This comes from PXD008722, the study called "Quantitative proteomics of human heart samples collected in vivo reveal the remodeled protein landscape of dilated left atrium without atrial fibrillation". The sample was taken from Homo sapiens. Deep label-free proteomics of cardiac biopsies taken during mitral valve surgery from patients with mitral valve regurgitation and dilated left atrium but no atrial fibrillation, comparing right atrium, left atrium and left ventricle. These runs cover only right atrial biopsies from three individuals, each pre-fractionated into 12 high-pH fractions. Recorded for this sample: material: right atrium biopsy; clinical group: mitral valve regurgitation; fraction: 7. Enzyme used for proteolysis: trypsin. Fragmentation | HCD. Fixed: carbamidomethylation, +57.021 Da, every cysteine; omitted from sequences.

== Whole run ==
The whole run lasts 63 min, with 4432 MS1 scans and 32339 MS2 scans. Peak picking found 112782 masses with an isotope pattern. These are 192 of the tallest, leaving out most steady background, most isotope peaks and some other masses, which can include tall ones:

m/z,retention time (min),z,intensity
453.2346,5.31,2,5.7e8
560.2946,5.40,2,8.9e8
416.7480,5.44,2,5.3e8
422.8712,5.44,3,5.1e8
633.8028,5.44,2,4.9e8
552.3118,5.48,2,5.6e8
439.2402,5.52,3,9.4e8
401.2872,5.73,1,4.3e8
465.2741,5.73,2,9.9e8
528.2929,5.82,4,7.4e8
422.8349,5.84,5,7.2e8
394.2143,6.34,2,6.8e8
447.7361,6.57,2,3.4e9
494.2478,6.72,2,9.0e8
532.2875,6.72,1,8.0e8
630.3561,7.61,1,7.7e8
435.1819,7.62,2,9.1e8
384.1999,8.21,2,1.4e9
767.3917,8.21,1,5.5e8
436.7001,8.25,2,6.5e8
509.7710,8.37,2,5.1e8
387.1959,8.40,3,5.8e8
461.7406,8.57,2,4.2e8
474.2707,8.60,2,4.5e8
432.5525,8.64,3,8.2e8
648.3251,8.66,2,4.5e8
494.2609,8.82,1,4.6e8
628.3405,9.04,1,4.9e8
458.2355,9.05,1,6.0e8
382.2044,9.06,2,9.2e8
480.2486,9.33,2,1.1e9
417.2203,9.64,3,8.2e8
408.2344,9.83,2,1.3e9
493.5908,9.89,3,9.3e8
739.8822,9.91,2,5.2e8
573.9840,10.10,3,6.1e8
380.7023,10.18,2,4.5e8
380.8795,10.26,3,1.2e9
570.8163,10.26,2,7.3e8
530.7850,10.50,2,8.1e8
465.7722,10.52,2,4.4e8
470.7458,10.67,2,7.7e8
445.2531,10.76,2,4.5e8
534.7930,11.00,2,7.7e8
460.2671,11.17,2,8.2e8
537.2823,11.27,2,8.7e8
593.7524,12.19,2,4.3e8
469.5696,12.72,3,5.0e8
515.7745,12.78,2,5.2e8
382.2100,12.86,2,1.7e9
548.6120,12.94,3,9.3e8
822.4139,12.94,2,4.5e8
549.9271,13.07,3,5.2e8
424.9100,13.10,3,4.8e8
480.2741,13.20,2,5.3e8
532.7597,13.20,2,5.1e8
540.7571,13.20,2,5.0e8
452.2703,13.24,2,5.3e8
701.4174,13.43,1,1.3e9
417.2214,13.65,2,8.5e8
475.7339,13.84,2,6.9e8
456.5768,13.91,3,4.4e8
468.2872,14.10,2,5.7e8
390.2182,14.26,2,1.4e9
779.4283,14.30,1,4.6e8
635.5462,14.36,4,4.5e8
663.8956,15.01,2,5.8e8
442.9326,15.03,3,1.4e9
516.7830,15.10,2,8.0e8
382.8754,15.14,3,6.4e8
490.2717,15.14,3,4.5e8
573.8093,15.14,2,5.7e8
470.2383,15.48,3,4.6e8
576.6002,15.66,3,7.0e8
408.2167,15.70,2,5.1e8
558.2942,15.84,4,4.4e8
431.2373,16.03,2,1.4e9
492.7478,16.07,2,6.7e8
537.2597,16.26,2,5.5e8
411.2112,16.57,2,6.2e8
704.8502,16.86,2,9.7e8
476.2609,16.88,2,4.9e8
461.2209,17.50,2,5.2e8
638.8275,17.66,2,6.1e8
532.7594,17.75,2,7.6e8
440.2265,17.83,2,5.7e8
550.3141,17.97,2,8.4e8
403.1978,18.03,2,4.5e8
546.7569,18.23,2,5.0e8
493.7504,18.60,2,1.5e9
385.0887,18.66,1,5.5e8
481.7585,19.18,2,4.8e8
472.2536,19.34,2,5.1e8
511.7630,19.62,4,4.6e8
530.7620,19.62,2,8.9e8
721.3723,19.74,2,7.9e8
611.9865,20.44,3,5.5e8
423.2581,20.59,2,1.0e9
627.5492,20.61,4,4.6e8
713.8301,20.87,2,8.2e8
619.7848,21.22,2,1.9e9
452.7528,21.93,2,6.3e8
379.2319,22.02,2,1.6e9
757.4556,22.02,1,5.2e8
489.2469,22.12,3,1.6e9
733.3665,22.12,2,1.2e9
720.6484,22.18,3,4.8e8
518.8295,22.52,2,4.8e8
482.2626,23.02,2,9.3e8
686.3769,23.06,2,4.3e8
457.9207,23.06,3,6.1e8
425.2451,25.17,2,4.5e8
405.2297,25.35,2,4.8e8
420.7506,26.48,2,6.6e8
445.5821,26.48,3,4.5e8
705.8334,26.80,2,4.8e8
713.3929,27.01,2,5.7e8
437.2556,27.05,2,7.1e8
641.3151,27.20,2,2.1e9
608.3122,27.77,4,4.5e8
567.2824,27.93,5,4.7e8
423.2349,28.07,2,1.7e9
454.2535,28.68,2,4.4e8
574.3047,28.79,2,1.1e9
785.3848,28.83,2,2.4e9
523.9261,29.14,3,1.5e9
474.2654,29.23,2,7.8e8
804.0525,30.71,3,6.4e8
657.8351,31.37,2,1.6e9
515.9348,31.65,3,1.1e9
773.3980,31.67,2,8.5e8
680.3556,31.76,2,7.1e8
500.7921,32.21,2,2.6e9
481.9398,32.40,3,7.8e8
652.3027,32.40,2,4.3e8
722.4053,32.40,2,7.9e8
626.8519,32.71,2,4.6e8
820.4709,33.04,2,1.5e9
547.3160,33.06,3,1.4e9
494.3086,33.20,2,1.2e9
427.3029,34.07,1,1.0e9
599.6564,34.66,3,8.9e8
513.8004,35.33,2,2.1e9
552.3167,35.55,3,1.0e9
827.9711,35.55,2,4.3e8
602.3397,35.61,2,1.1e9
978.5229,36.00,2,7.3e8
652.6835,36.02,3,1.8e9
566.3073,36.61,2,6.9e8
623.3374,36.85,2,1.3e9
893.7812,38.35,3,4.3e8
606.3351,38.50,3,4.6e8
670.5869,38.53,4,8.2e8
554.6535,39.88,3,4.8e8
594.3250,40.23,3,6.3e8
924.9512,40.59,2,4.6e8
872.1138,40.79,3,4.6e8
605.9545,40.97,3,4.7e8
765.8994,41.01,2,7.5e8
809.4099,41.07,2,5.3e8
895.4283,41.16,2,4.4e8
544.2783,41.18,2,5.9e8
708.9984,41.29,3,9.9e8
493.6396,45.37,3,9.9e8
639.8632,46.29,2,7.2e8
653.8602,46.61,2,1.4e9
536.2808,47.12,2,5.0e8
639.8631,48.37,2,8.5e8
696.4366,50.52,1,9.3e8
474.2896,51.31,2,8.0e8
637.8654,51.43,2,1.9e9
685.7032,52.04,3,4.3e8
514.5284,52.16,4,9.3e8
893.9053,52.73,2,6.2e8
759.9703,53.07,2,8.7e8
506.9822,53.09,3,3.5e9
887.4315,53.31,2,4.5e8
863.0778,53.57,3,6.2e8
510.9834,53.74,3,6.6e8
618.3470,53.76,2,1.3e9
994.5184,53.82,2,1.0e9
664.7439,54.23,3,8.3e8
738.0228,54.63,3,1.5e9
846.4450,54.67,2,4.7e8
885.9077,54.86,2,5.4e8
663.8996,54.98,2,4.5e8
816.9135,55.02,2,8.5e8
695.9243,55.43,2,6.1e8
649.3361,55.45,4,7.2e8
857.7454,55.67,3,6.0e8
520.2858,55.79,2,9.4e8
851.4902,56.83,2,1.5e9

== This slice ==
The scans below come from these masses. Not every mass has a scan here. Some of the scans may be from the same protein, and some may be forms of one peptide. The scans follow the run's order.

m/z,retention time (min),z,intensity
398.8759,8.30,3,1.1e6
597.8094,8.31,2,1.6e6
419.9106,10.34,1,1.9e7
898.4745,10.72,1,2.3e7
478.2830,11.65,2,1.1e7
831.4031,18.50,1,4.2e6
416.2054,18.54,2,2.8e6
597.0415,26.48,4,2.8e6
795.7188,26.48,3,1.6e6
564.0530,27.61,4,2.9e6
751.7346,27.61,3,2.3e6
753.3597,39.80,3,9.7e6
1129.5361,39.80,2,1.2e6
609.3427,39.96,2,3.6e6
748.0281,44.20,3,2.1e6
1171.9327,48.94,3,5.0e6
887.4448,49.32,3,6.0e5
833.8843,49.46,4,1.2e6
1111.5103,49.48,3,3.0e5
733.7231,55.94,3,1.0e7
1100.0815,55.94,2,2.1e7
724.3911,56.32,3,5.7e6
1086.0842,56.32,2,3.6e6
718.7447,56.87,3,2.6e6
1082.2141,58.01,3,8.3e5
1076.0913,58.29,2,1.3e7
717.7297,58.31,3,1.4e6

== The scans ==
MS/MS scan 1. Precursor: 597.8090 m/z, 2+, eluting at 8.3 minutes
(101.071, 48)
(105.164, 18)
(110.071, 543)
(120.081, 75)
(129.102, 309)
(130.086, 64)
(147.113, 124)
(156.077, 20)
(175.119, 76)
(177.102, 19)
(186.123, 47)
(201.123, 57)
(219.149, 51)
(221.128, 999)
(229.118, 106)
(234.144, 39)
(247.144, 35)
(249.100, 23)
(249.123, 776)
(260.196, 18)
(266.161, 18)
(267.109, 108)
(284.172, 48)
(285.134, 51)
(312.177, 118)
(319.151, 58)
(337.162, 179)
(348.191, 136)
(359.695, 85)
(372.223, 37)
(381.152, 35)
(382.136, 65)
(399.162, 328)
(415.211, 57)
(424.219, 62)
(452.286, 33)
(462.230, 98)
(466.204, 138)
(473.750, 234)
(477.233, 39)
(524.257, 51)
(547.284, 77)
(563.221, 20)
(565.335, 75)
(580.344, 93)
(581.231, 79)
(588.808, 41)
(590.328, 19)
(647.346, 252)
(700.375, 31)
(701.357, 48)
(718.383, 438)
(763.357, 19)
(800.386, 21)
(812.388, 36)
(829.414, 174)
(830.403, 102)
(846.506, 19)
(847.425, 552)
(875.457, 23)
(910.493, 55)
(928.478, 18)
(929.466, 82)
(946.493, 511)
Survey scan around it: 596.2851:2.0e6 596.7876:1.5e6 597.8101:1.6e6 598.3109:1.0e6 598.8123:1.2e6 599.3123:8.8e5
Candidate: TFVEAGKNNSK
Confidence: 0.99
Protein: BRCA2 and CDKN1A-interacting protein (BCCIP, Q9P287)
Fragment ions: 147.113 (y1), 234.144 (y2), 462.230 (y4), 590.328 (y5), 647.346 (y6), 718.383 (y7), 359.695 (y7++), 946.493 (y9), 473.750 (y9++), 547.284 (y10++), 249.123 (b2), 348.191 (b3), 477.233 (b4), 847.425 (b8), 424.219 (b8++), 129.102 (y1-H2O), 130.086 (y1-NH3), 700.375 (y7-H2O), 701.357 (y7-NH3), 928.478 (y9-H2O), 929.466 (y9-NH3), 829.414 (b8-H2O), 830.403 (b8-NH3), 415.211 (b8-H2O++), 221.128 (a2), 588.808 (parent-H2O++), 186.123 (GK internal), 201.123 (VE-CO internal), 219.149 (FV-CO internal), 229.118 (VE internal), 247.144 (FV internal), 120.081 (imm. F)

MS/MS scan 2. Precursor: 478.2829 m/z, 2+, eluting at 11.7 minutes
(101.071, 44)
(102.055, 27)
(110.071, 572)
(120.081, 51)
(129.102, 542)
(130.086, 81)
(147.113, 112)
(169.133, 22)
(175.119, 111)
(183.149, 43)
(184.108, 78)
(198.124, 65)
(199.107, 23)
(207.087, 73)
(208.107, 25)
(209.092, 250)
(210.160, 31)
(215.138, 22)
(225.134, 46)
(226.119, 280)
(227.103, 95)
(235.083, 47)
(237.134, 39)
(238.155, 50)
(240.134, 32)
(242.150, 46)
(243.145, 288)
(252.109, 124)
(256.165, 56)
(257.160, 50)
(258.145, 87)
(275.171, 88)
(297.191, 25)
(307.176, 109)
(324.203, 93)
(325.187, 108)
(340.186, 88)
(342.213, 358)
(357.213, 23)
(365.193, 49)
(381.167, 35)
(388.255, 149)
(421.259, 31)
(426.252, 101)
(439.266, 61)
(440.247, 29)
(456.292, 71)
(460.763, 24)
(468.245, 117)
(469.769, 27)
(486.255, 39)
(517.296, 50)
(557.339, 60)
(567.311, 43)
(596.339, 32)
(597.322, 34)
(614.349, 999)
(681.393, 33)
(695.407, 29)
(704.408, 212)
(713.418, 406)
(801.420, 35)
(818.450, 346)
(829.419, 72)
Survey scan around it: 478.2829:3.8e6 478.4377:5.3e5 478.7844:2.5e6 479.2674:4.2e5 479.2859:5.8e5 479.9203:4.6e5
Candidate: NKVPELQK
Confidence: 0.99
Protein: Cytochrome c oxidase subunit 7A2-like, mitochondrial (COX7A2L, O14548)
Fragment ions: 147.113 (y1), 275.171 (y2), 388.255 (y3), 517.296 (y4), 614.349 (y5), 713.418 (y6), 357.213 (y6++), 421.259 (y7++), 243.145 (b2), 342.213 (b3), 439.266 (b4), 681.393 (b6), 129.102 (y1-H2O), 130.086 (y1-NH3), 257.160 (y2-H2O), 258.145 (y2-NH3), 596.339 (y5-H2O), 597.322 (y5-NH3), 695.407 (y6-H2O), 225.134 (b2-H2O), 226.119 (b2-NH3), 324.203 (b3-H2O), 325.187 (b3-NH3), 469.769 (parent-NH3++), 199.107 (PE-CO internal), 209.092 (PE-H2O internal), 227.103 (PE internal), 242.150 (LQ internal), 340.186 (PEL internal), 468.245 (PELQ internal), 101.071 (imm. Q), 102.055 (imm. E)

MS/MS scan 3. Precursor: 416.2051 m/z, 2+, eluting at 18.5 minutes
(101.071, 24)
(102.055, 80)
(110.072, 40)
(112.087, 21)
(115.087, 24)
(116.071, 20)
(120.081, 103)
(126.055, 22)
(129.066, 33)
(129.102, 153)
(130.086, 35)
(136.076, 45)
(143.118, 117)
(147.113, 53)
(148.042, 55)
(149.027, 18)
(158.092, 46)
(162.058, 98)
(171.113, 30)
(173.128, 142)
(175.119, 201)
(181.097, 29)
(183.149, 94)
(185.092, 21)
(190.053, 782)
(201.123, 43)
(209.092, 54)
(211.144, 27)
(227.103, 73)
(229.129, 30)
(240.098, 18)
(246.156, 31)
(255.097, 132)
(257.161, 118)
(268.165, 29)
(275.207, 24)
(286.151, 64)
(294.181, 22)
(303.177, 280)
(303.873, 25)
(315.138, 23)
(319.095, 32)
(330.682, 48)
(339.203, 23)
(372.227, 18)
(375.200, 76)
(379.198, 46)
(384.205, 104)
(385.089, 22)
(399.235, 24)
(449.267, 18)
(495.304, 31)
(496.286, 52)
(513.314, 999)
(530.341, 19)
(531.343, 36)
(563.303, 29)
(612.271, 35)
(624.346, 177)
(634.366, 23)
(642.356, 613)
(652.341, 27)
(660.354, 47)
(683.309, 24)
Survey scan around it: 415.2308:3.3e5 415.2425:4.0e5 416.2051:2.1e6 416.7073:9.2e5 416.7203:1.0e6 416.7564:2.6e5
Candidate: [Acetyl]-M[Oxidation]EPIGAR
Confidence: 0.99
Protein: Protein phosphatase 1 regulatory subunit 3G (PPP1R3G, B7ZBB8)
Fragment ions: 175.119 (y1), 246.156 (y2), 303.177 (y3), 513.314 (y5), 257.161 (y5++), 642.356 (y6), 190.053 (b1), 319.095 (b2), 158.092 (y1-NH3), 229.129 (y2-NH3), 286.151 (y3-NH3), 399.235 (y4-NH3), 496.286 (y5-NH3), 624.346 (y6-H2O), 255.097 (b2-CH4SO), 162.058 (a1), 384.205 (parent-CH4SO++), 101.071 (GA-CO internal), 129.066 (GA internal), 143.118 (IG-CO internal), 171.113 (IG internal), 183.149 (PI-CO internal), 209.092 (EP-H2O internal), 211.144 (PI internal), 227.103 (EP internal), 268.165 (PIG internal), 339.203 (PIGA internal), 102.055 (imm. E), 112.087 (imm. R-NH3)

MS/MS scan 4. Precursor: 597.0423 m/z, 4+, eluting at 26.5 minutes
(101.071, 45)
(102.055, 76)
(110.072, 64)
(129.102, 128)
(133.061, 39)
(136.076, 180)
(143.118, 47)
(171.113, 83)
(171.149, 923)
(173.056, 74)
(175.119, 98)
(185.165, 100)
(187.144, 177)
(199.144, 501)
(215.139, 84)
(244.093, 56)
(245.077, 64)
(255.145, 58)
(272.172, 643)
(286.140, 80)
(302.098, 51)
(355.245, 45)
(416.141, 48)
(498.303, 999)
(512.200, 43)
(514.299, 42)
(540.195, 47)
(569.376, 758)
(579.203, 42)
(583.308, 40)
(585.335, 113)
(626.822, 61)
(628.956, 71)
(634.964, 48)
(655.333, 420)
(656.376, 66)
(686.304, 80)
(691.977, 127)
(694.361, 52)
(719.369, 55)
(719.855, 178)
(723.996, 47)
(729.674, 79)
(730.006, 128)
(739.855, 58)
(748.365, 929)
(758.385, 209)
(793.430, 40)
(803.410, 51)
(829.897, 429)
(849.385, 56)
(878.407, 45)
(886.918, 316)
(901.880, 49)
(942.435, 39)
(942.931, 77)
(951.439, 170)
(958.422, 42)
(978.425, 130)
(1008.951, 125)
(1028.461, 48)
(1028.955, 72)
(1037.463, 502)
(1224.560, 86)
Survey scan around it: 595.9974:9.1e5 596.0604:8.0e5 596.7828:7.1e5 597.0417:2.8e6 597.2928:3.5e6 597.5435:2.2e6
Candidate: VVIGDENYGEGSSREHAALEPR
Confidence: 0.99
Protein: Aconitate hydratase, mitochondrial (ACO2, Q99798)
Fragment ions: 175.119 (y1), 272.172 (y2), 514.299 (y4), 585.335 (y5), 656.376 (y6), 793.430 (y7), 583.308 (y10++), 626.822 (y11++), 655.333 (y12++), 719.855 (y13++), 748.365 (y14++), 829.897 (y15++), 886.918 (y16++), 951.439 (y17++), 1008.951 (y18++), 1037.463 (y19++), 691.977 (y19+++), 729.674 (y20+++), 199.144 (b2), 255.145 (y2-NH3), 739.855 (y14-NH3++), 878.407 (y16-NH3++), 942.435 (y17-H2O++), 942.931 (y17-NH3++), 1028.461 (y19-H2O++), 1028.955 (y19-NH3++), 171.149 (a2), 143.118 (IG-CO internal), 171.113 (IG internal), 173.056 (GD internal), 244.093 (EN internal), 245.077 (DE internal), 286.140 (IGD internal), 302.098 (GDE internal), 416.141 (GDEN internal), 102.055 (imm. E), 110.072 (imm. H), 136.076 (imm. Y), 730.006 (y20+++ M+1)

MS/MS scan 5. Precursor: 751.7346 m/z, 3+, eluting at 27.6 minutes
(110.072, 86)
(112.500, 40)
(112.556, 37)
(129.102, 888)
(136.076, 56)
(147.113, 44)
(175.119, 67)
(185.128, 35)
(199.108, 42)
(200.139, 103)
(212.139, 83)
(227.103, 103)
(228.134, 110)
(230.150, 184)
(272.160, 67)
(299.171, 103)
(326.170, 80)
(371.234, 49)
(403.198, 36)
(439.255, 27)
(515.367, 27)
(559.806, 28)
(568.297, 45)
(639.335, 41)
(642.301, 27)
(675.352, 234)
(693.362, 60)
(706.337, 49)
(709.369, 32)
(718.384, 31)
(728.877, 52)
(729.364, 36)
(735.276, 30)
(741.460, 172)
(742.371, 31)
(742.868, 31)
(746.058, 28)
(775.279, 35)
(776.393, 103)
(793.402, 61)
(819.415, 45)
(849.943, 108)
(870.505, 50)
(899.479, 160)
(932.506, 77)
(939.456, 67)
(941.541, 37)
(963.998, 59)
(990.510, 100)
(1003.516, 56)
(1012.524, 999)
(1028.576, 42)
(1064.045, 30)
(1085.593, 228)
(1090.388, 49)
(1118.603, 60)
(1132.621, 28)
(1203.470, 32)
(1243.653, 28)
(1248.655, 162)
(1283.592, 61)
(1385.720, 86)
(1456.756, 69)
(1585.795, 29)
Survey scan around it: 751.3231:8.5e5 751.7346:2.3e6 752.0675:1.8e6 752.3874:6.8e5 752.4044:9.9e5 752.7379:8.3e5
Candidate: TKPEVLEAHYGSAEPEKVLR
Confidence: 0.99
Protein: Filamin-A-interacting protein 1 (FILIP1, Q7Z7B0)
Fragment ions: 175.119 (y1), 515.367 (y4), 741.460 (y6), 371.234 (y6++), 870.505 (y7), 941.541 (y8), 1028.576 (y9), 1085.593 (y10), 1248.655 (y11), 1385.720 (y12), 693.362 (y12++), 1456.756 (y13), 728.877 (y13++), 1585.795 (y14), 793.402 (y14++), 849.943 (y15++), 899.479 (y16++), 963.998 (y17++), 1012.524 (y18++), 675.352 (y18+++), 230.150 (b2), 1003.516 (y18-H2O++), 212.139 (b2-H2O), 746.058 (parent-NH3+++), 199.108 (PE-CO internal), 227.103 (PE internal), 326.170 (PEV internal), 439.255 (PEVL internal), 568.297 (PEVLE internal), 639.335 (PEVLEA internal), 110.072 (imm. H), 136.076 (imm. Y)

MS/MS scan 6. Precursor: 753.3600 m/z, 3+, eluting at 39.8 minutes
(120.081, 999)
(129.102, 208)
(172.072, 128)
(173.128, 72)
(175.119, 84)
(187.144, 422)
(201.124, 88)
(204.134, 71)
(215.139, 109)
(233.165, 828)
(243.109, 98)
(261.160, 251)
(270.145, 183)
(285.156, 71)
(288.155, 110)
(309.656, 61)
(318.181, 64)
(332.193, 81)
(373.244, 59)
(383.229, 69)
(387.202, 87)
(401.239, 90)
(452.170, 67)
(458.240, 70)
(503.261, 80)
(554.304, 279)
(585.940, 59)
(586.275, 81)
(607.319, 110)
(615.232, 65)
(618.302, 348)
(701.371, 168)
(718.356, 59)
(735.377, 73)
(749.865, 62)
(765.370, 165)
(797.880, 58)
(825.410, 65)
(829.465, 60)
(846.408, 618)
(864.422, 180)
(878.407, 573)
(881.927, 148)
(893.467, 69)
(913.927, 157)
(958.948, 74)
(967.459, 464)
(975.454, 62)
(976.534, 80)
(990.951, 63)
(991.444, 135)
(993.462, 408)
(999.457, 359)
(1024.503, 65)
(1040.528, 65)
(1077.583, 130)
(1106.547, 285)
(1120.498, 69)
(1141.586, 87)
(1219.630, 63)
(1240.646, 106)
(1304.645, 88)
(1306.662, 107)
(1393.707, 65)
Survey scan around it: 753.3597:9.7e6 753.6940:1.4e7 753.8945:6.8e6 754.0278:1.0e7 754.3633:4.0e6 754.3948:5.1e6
Candidate: FLGNAPCGHYTFKFPQAM[Oxidation]R
Confidence: 0.99
Protein: Large ribosomal subunit protein mL46 (MRPL46, Q9H2W6)
Fragment ions: 175.119 (y1), 618.302 (y5), 309.656 (y5++), 765.370 (y6), 893.467 (y7), 1040.528 (y8), 1141.586 (y9), 1304.645 (y10), 749.865 (y12++), 878.407 (y14++), 913.927 (y15++), 999.457 (y17++), 261.160 (b2), 318.181 (b3), 503.261 (b5), 554.304 (y5-CH4SO), 701.371 (y6-CH4SO), 829.465 (y7-CH4SO), 976.534 (y8-CH4SO), 1077.583 (y9-CH4SO), 1240.646 (y10-CH4SO), 846.408 (y14-CH4SO++), 881.927 (y15-CH4SO++), 967.459 (y17-CH4SO++), 990.951 (y17-NH3++), 233.165 (a2), 172.072 (GN internal), 243.109 (GNA internal), 285.156 (LGN internal), 452.170 (PCGH internal), 615.232 (PCGHY internal), 120.081 (imm. F), 991.444 (y17-NH3++ M+1)
Likely interfering peptide: ISSLLEEQFQQGK, charge 2, m/z 753.89; its peaks: 201.124 (b2), 204.134 (y2), 288.155 (b3), 332.193 (y3), 401.239 (b4), 607.319 (y5), 735.377 (y6), 864.422 (y7), 993.462 (y8), 1106.547 (y9), 1219.630 (y10), 1306.662 (y11)

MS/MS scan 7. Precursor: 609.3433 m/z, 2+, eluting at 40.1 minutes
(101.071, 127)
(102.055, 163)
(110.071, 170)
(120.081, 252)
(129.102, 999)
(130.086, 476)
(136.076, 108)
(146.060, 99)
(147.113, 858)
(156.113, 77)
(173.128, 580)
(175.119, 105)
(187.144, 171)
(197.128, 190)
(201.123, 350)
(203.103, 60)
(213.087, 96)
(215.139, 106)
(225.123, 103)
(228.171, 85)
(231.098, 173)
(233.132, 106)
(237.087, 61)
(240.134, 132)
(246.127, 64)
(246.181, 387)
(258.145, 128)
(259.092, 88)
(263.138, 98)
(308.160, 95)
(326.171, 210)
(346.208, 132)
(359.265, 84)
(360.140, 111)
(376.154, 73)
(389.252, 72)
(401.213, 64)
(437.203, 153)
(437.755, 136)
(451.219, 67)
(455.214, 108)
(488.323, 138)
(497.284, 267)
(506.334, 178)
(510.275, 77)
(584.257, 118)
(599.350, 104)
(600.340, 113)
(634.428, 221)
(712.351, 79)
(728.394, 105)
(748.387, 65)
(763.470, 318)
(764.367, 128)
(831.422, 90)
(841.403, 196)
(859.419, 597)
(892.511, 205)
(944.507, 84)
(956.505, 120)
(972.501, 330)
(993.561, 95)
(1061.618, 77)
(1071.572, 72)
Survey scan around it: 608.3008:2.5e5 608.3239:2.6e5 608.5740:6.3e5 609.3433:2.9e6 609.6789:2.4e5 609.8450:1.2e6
Candidate: [Gln->pyro-Glu]-QLTEEKFIVK
Confidence: 0.99
Protein: 26S proteasome regulatory subunit 10B (PSMC6, P62333)
Fragment ions: 147.113 (y1), 246.181 (y2), 359.265 (y3), 506.334 (y4), 634.428 (y5), 763.470 (y6), 892.511 (y7), 993.561 (y8), 497.284 (y8++), 225.123 (b2), 326.171 (b3), 455.214 (b4), 584.257 (b5), 712.351 (b6), 859.419 (b7), 972.501 (b8), 1071.572 (b9), 129.102 (y1-H2O), 130.086 (y1-NH3), 228.171 (y2-H2O), 488.323 (y4-H2O), 437.755 (y7-H2O++), 308.160 (b3-H2O), 437.203 (b4-H2O), 841.403 (b7-H2O), 197.128 (a2), 831.422 (a7), 944.507 (a8), 600.340 (parent-H2O++), 187.144 (LT-CO internal), 203.103 (TE-CO internal), 213.087 (TE-H2O internal), 215.139 (LT internal), 231.098 (TE internal), 240.134 (EK-H2O internal), 258.145 (EK internal), 259.092 (EE internal), 360.140 (TEE internal), 389.252 (KFI internal), 101.071 (imm. Q), 102.055 (imm. E), 120.081 (imm. F)

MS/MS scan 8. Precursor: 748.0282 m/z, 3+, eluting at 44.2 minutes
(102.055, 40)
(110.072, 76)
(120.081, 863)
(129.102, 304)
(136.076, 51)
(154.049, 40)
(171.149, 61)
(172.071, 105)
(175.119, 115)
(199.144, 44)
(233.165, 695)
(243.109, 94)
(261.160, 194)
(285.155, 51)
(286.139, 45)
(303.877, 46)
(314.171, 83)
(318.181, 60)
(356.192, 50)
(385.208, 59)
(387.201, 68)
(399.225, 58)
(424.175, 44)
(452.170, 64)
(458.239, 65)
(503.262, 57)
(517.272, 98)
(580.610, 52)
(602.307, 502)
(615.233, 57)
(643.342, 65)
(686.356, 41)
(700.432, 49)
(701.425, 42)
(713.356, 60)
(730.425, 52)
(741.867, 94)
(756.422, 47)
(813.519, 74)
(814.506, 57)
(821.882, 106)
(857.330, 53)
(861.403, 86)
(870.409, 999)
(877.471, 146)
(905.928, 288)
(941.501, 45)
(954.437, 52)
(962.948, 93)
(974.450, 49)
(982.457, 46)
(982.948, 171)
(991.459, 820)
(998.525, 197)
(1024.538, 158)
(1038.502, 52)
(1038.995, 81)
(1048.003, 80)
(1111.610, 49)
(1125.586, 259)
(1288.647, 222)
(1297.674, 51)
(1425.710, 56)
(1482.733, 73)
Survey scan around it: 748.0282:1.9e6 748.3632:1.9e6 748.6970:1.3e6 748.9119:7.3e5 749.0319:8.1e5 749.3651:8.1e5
Relative to scan 6, this peptide measures about 16.00 Da lighter. The peaks in common include that scan's b2, b3, b5 and y1. Shifted by that mass: scan 6's y5 to 602.307, y7 to 877.471, y8 to 1024.538, y9 to 1125.586, y10 to 1288.647.
Candidate: FLGNAPCGHYTFKFPQAMR
Confidence: 0.99
Protein: Large ribosomal subunit protein mL46 (MRPL46, Q9H2W6)
Fragment ions: 175.119 (y1), 602.307 (y5), 877.471 (y7), 1024.538 (y8), 1125.586 (y9), 1288.647 (y10), 1425.710 (y11), 713.356 (y11++), 1482.733 (y12), 741.867 (y12++), 821.882 (y13++), 870.409 (y14++), 905.928 (y15++), 962.948 (y16++), 991.459 (y17++), 1048.003 (y18++), 261.160 (b2), 318.181 (b3), 503.262 (b5), 861.403 (y14-H2O++), 982.457 (y17-H2O++), 982.948 (y17-NH3++), 1038.995 (y18-H2O++), 233.165 (a2), 172.071 (GN internal), 243.109 (GNA internal), 285.155 (LGN internal), 356.192 (LGNA internal), 452.170 (PCGH internal), 615.233 (PCGHY internal), 110.072 (imm. H), 120.081 (imm. F), 136.076 (imm. Y)

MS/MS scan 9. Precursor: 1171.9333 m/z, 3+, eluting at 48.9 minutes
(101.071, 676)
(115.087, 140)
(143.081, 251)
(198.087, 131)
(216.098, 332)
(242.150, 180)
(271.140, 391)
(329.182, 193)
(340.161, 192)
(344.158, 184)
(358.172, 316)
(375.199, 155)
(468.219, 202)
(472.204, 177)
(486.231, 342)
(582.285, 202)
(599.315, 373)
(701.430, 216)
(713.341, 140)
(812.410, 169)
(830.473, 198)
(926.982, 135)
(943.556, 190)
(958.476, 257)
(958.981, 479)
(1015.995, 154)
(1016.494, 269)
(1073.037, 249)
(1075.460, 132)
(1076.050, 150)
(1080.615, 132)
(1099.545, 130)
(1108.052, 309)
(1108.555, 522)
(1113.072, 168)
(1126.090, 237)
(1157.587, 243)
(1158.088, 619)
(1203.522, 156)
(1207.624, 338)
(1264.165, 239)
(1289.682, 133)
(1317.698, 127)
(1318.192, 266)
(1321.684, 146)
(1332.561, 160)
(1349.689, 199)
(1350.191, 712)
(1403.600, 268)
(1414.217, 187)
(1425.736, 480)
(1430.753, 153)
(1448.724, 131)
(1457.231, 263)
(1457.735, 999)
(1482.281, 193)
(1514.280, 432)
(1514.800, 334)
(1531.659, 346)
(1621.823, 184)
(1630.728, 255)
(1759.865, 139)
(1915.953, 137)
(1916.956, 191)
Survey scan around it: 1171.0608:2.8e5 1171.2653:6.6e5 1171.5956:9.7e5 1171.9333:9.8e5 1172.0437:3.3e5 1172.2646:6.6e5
Candidate: no peptide assigned

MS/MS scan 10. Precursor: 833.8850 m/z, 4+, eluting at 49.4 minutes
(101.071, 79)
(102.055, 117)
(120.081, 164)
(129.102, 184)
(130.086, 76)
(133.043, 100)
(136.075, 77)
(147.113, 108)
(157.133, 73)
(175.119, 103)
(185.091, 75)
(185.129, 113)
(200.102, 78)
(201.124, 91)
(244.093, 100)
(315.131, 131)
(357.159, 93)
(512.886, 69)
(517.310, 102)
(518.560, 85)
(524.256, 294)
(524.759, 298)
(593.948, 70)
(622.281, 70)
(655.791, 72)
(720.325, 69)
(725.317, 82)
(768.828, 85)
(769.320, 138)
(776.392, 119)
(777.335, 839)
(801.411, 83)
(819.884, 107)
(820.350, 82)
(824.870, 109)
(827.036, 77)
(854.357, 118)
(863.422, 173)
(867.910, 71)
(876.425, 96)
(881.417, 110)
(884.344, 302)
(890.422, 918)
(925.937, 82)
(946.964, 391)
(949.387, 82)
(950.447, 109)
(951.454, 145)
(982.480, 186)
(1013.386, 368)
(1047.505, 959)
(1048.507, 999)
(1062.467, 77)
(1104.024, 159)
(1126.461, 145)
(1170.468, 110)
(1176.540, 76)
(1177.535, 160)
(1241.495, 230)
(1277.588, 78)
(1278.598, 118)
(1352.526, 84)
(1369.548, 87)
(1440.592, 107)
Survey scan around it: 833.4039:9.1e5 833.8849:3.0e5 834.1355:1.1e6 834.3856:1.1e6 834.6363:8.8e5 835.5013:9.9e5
Candidate: KKADLHDEEDEQDILLAQDLEDM[Oxidation]W[Dioxidation]EQK
Confidence: 0.85
Protein: Large ribosomal subunit protein mL46 (MRPL46, Q9H2W6)
Fragment ions: 147.113 (y1), 622.281 (y4), 769.320 (y5), 884.344 (y6), 1013.386 (y7), 1126.461 (y8), 1241.495 (y9), 1369.548 (y10), 1440.592 (y11), 129.102 (b2++), 655.791 (b11++), 777.335 (b13++), 518.560 (b13+++), 890.422 (b15++), 593.948 (b15+++), 946.964 (b16++), 982.480 (b17++), 1104.024 (b19++), 130.086 (y1-NH3), 820.350 (y6-CH4SO), 949.387 (y7-CH4SO), 1062.467 (y8-CH4SO), 1352.526 (y10-NH3), 1048.507 (b9-H2O), 524.759 (b9-H2O++), 768.828 (b13-NH3++), 824.870 (b14-H2O++), 881.417 (b15-H2O++), 157.133 (LA-CO internal), 185.129 (LA internal), 200.102 (AQ internal), 244.093 (QD internal), 315.131 (AQD internal), 101.071 (imm. Q), 102.055 (imm. E)

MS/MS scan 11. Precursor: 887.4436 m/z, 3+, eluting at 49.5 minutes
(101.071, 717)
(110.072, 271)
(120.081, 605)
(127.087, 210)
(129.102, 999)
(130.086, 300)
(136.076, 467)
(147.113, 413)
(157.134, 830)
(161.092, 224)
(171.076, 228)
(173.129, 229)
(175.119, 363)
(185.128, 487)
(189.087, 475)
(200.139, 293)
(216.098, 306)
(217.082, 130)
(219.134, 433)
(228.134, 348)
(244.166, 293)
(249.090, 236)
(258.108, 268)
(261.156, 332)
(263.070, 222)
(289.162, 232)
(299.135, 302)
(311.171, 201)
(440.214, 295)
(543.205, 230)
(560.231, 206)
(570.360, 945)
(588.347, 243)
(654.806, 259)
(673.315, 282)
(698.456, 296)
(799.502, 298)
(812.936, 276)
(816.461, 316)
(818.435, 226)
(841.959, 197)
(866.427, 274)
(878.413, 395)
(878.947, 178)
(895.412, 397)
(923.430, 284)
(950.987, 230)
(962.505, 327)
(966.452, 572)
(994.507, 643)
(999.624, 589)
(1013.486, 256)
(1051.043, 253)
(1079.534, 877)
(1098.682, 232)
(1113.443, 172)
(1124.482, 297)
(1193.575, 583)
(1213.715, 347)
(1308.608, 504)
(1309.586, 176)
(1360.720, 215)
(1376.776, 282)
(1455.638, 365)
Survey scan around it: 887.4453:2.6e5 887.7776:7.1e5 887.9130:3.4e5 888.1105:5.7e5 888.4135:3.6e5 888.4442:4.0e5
Candidate: TSQENISFETM[Oxidation]YDVLSTKPVLNK
Confidence: 0.99
Protein: Acid ceramidase (ASAH1, Q13510)
Fragment ions: 147.113 (y1), 261.156 (y2), 570.360 (y5), 698.456 (y6), 799.502 (y7), 999.624 (y9), 1098.682 (y10), 1213.715 (y11), 1376.776 (y12), 812.936 (y14++), 950.987 (y16++), 994.507 (y17++), 1051.043 (y18++), 189.087 (b2), 560.231 (b5), 673.315 (b6), 129.102 (y1-H2O), 130.086 (y1-NH3), 962.505 (y17-CH4SO++), 171.076 (b2-H2O), 299.135 (b3-H2O), 543.205 (b5-NH3), 161.092 (a2), 101.071 (imm. Q), 120.081 (imm. F), 136.076 (imm. Y)
Likely interfering peptide: AISEELDHALNDM[Oxidation]TSI, charge 2, m/z 887.91; its peaks: 185.128 (b2), 219.134 (y2), 895.412 (b8), 966.452 (b9), 1079.534 (b10), 1193.575 (b11), 1308.608 (b12), 1455.638 (b13)

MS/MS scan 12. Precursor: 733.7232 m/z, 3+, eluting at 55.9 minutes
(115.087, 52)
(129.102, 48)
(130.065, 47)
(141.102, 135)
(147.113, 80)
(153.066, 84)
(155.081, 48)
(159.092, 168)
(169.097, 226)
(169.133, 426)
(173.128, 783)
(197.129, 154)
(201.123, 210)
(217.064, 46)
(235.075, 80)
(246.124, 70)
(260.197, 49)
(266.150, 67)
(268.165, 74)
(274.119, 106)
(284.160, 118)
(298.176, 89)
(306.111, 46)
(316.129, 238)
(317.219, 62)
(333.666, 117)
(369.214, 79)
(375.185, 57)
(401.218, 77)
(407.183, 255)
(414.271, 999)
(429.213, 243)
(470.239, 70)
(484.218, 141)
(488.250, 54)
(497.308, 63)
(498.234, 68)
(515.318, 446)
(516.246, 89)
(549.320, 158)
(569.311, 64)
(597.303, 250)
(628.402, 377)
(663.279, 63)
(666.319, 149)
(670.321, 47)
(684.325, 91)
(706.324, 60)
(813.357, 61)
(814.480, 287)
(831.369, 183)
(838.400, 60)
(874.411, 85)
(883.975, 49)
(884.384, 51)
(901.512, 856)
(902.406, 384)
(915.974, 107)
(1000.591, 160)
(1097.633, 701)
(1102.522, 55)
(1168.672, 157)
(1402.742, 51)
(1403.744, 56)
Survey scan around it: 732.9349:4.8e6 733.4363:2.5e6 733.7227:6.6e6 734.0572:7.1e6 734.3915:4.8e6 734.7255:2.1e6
Candidate: SLPAPW[Dioxidation]LSM[Oxidation]APVSWITPGLK
Confidence: 0.90
Protein: Alpha-1B-glycoprotein (A1BG, P04217)
Fragment ions: 147.113 (y1), 260.197 (y2), 317.219 (y3), 414.271 (y4), 515.318 (y5), 628.402 (y6), 814.480 (y7), 901.512 (y8), 1097.633 (y10), 549.320 (y10++), 1168.672 (y11), 1402.742 (y13), 915.974 (y16++), 201.123 (b2), 298.176 (b3), 369.214 (b4), 1102.522 (b10), 129.102 (y1-H2O), 497.308 (y5-H2O), 883.975 (y16-CH4SO++), 666.319 (b6-H2O), 173.128 (a2), 141.102 (PA-CO internal), 155.081 (PG internal), 169.097 (PA internal), 169.133 (PV-CO internal), 197.129 (PV internal), 217.064 (SM[Oxidation]-H2O internal), 235.075 (SM[Oxidation] internal), 246.124 (SW-CO internal), 266.150 (PAP internal), 268.165 (APV internal), 274.119 (SW internal), 284.160 (PVS internal), 306.111 (SM[Oxidation]A internal), 316.129 (PW[Dioxidation] internal), 401.218 (WIT internal), 429.213 (PW[Dioxidation]L internal), 470.239 (PVSW internal), 484.218 (PAPW[Dioxidation] internal), 488.250 (SWIT internal), 516.246 (PW[Dioxidation]LS internal), 597.303 (PAPW[Dioxidation]L internal), 663.279 (PW[Dioxidation]LSM[Oxidation] internal), 159.092 (imm. W), 1403.744 (y13 M+1)

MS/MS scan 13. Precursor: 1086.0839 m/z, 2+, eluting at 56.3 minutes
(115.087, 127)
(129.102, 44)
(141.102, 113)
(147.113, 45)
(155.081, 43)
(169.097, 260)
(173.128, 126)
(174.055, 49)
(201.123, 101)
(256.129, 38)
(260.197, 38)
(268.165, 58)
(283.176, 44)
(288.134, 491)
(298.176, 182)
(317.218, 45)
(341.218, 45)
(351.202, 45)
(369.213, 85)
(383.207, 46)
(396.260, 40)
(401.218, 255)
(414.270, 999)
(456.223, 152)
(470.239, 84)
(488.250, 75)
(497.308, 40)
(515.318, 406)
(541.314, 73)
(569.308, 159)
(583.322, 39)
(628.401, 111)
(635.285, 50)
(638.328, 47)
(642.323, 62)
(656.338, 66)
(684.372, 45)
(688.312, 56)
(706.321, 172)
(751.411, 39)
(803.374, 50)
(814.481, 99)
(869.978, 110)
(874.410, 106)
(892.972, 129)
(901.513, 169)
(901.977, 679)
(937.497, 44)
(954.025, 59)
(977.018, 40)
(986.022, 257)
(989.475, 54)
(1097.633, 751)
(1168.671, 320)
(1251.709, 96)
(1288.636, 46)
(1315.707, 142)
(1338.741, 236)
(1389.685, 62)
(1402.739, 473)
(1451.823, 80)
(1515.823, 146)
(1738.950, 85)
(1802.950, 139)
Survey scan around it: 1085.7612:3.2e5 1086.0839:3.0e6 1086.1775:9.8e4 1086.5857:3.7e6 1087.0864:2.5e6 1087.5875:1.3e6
Compared with scan 12, this peptide measures about 27.99 Da lighter. The peaks in common include scan 12's y4, y5, y6, y7, y8, y10, y11 and y13. Shifted by that mass, divided by the ion's charge: scan 12's y16++ to 901.977.
Candidate: SLPAPW[Trp->Kynurenin]LSM[Oxidation]APVSWITPGLK
Confidence: 0.90
Protein: Alpha-1B-glycoprotein (A1BG, P04217)
Fragment ions: 147.113 (y1), 260.197 (y2), 317.218 (y3), 414.270 (y4), 515.318 (y5), 628.401 (y6), 814.481 (y7), 901.513 (y8), 1097.633 (y10), 1168.671 (y11), 1315.707 (y12), 1402.739 (y13), 1515.823 (y14), 1802.950 (y16), 901.977 (y16++), 937.497 (y17++), 986.022 (y18++), 201.123 (b2), 298.176 (b3), 369.213 (b4), 656.338 (b6), 129.102 (y1-H2O), 396.260 (y4-H2O), 497.308 (y5-H2O), 1251.709 (y12-CH4SO), 1338.741 (y13-CH4SO), 1451.823 (y14-CH4SO), 1738.950 (y16-CH4SO), 869.978 (y16-CH4SO++), 892.972 (y16-H2O++), 954.025 (y18-CH4SO++), 977.018 (y18-H2O++), 351.202 (b4-H2O), 638.328 (b6-H2O), 751.411 (b7-H2O), 173.128 (a2), 341.218 (a4), 141.102 (PA-CO internal), 155.081 (PG internal), 169.097 (PA internal), 256.129 (TPG internal), 268.165 (APV internal), 288.134 (PW[Trp->Kynurenin] internal), 401.218 (PW[Trp->Kynurenin]L internal), 456.223 (PAPW[Trp->Kynurenin] internal), 470.239 (PVSW internal), 488.250 (PW[Trp->Kynurenin]LS internal), 569.308 (PAPW[Trp->Kynurenin]L internal), 583.322 (PVSWI internal), 635.285 (PW[Trp->Kynurenin]LSM[Oxidation] internal), 684.372 (PVSWIT internal), 706.321 (PW[Trp->Kynurenin]LSM[Oxidation]A internal)

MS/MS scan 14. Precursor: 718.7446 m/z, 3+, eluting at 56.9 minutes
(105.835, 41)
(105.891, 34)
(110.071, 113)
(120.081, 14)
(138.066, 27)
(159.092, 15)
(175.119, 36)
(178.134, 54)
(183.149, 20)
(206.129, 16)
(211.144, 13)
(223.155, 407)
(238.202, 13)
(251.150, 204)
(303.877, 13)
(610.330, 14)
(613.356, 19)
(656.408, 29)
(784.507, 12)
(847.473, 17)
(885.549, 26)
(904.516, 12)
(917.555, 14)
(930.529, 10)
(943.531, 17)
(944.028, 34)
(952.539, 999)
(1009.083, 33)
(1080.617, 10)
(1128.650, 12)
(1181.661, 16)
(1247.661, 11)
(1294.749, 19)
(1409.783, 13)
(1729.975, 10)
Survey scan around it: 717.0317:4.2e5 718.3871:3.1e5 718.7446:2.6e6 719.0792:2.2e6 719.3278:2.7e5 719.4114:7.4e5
Candidate: HIPIAGRDITYFIQQLLR
Confidence: 0.99
Protein: Actin-related protein 3 (ACTR3, P61158) (or a close relative)
Fragment ions: 175.119 (y1), 917.555 (y7), 1080.617 (y8), 1181.661 (y9), 1294.749 (y10), 1409.783 (y11), 847.473 (y14++), 952.539 (y16++), 1009.083 (y17++), 251.150 (b2), 943.531 (y16-H2O++), 944.028 (y16-NH3++), 610.330 (b11-H2O++), 223.155 (a2), 183.149 (IP-CO internal), 211.144 (IP internal), 110.071 (imm. H), 120.081 (imm. F)

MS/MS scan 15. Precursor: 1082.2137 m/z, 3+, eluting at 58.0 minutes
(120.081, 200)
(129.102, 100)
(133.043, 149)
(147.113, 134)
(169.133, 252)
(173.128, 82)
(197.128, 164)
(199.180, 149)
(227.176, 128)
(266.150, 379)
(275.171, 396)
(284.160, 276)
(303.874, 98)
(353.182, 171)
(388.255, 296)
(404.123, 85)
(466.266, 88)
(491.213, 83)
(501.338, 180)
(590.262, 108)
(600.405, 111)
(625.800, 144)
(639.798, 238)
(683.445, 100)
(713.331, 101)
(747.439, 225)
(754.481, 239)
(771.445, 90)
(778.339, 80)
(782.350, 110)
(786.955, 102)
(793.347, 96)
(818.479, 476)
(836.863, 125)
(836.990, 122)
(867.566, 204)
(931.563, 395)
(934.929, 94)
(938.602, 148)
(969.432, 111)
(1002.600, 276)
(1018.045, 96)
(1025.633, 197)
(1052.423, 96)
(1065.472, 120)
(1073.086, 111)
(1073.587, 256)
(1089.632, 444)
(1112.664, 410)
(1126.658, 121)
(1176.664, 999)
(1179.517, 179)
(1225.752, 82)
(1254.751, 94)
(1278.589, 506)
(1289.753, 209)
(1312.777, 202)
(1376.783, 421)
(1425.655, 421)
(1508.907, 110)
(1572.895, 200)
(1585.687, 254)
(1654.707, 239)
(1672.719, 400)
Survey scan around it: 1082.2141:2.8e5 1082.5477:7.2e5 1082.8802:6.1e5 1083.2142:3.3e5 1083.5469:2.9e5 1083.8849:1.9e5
Candidate: ILCQDNPSHNVFCSPVSISSALAM[Oxidation]VLLGAK
Confidence: 0.99
Protein: Serpin B9 (SERPINB9, P50453)
Fragment ions: 147.113 (y1), 275.171 (y3), 388.255 (y4), 501.338 (y5), 600.405 (y6), 747.439 (y7), 818.479 (y8), 931.563 (y9), 1002.600 (y10), 1089.632 (y11), 1176.664 (y12), 1289.753 (y13), 1376.783 (y14), 1572.895 (y16), 786.955 (y16++), 227.176 (b2), 1065.472 (b9), 1179.517 (b10), 590.262 (b10++), 1278.589 (b11), 639.798 (b11++), 1425.655 (b12), 713.331 (b12++), 1585.687 (b13), 793.347 (b13++), 1672.719 (b14), 836.863 (b14++), 934.929 (b16++), 129.102 (y1-H2O), 683.445 (y7-CH4SO), 754.481 (y8-CH4SO), 867.566 (y9-CH4SO), 938.602 (y10-CH4SO), 1025.633 (y11-CH4SO), 1112.664 (y12-CH4SO), 1225.752 (y13-CH4SO), 1312.777 (y14-CH4SO), 1508.907 (y16-CH4SO), 1654.707 (b14-H2O), 969.432 (b17-H2O++), 199.180 (a2), 169.133 (PV-CO internal), 197.128 (PV internal), 266.150 (SPV-H2O internal), 284.160 (SPV internal), 404.123 (CQD internal), 120.081 (imm. F), 133.043 (imm. C(cam))

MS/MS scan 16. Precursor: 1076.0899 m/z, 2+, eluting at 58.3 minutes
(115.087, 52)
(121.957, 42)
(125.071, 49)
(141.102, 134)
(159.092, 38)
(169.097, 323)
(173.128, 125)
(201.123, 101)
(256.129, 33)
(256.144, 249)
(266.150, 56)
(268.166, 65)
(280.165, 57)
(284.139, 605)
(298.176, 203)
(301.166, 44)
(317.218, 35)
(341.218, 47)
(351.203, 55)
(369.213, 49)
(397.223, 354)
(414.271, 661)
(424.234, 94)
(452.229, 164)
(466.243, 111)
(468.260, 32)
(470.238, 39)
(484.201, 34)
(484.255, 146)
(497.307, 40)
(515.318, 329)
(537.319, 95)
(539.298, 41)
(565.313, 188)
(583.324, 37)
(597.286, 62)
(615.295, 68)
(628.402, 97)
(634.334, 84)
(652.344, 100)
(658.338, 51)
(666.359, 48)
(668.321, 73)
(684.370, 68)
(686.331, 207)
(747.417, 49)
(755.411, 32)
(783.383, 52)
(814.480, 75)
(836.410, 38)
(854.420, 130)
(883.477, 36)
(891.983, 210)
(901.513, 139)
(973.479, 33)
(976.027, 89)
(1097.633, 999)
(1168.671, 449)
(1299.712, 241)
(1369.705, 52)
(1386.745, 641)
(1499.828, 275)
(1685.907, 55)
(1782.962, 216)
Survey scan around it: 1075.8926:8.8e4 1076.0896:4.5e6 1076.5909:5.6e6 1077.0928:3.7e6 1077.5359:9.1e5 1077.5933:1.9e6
Relative to scan 13, the neutral mass is about 19.99 Da lighter. Recurring here: that scan's y3, y4, y5, y6, y7, y8, y10 and y11. Moved by the same mass, divided by the ion's charge: scan 13's y16 to 1782.962, y16++ to 891.983, y18++ to 976.027.
Candidate: SLPAPWLSMAPVSWITPGLK
Confidence: 0.99
Protein: Alpha-1B-glycoprotein (A1BG, P04217)
Fragment ions: 317.218 (y3), 414.271 (y4), 515.318 (y5), 628.402 (y6), 814.480 (y7), 901.513 (y8), 1097.633 (y10), 1168.671 (y11), 1299.712 (y12), 1386.745 (y13), 1499.828 (y14), 1685.907 (y15), 1782.962 (y16), 891.983 (y16++), 976.027 (y18++), 201.123 (b2), 298.176 (b3), 369.213 (b4), 652.344 (b6), 497.307 (y5-H2O), 1369.705 (y13-NH3), 883.477 (y16-NH3++), 280.165 (b3-H2O), 351.203 (b4-H2O), 634.334 (b6-H2O), 747.417 (b7-H2O), 173.128 (a2), 341.218 (a4), 141.102 (PA-CO internal), 169.097 (PA internal), 256.129 (TPG internal), 256.144 (PW-CO internal), 266.150 (PAP internal), 268.166 (APV internal), 284.139 (PW internal), 397.223 (PWL internal), 452.229 (PAPW internal), 468.260 (APWL internal), 470.238 (PVSW internal), 484.255 (PWLS internal), 565.313 (PAPWL internal), 583.324 (PVSWI internal), 615.295 (PWLSM internal), 684.370 (PVSWIT internal), 686.331 (PWLSMA internal), 159.092 (imm. W)

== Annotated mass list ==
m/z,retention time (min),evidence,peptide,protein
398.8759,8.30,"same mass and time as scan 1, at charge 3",TFVEAGKNNSK,BCCIP
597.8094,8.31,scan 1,TFVEAGKNNSK,BCCIP
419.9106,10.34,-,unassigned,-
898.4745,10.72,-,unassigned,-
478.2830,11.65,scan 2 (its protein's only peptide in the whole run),NKVPELQK,COX7A2L (rests on one peptide)
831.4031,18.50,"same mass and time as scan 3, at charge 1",[Acetyl]-M[Oxidation]EPIGAR,PPP1R3G
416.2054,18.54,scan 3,[Acetyl]-M[Oxidation]EPIGAR,PPP1R3G
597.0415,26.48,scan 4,VVIGDENYGEGSSREHAALEPR,ACO2
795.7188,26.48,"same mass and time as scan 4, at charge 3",VVIGDENYGEGSSREHAALEPR,ACO2
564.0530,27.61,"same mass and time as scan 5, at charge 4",TKPEVLEAHYGSAEPEKVLR,FILIP1
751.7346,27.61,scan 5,TKPEVLEAHYGSAEPEKVLR,FILIP1
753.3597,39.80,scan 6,FLGNAPCGHYTFKFPQAM[Oxidation]R,MRPL46
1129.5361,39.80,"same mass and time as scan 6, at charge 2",FLGNAPCGHYTFKFPQAM[Oxidation]R,MRPL46
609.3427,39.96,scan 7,[Gln->pyro-Glu]-QLTEEKFIVK,PSMC6
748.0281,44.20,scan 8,FLGNAPCGHYTFKFPQAMR,MRPL46
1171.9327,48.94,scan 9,unassigned,-
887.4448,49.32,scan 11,TSQENISFETM[Oxidation]YDVLSTKPVLNK,ASAH1
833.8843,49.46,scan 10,KKADLHDEEDEQDILLAQDLEDM[Oxidation]W[Dioxidation]EQK,MRPL46
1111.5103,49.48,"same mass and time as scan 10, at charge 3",KKADLHDEEDEQDILLAQDLEDM[Oxidation]W[Dioxidation]EQK,MRPL46
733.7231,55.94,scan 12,SLPAPW[Dioxidation]LSM[Oxidation]APVSWITPGLK,A1BG
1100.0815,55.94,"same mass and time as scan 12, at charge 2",SLPAPW[Dioxidation]LSM[Oxidation]APVSWITPGLK,A1BG
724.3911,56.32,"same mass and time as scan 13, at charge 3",SLPAPW[Trp->Kynurenin]LSM[Oxidation]APVSWITPGLK,A1BG
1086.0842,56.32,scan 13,SLPAPW[Trp->Kynurenin]LSM[Oxidation]APVSWITPGLK,A1BG
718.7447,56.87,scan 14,HIPIAGRDITYFIQQLLR,ACTR3 (or a close relative)
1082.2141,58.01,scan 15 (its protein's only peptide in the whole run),ILCQDNPSHNVFCSPVSISSALAM[Oxidation]VLLGAK,SERPINB9 (rests on one peptide)
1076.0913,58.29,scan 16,SLPAPWLSMAPVSWITPGLK,A1BG
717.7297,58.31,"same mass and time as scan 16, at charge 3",SLPAPWLSMAPVSWITPGLK,A1BG

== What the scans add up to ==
- Scans 6, 8 and 10: 2 peptides of Large ribosomal subunit protein mL46 (MRPL46, Q9H2W6). These scans cover residues 101-127 and 204-222 of its 279 residues.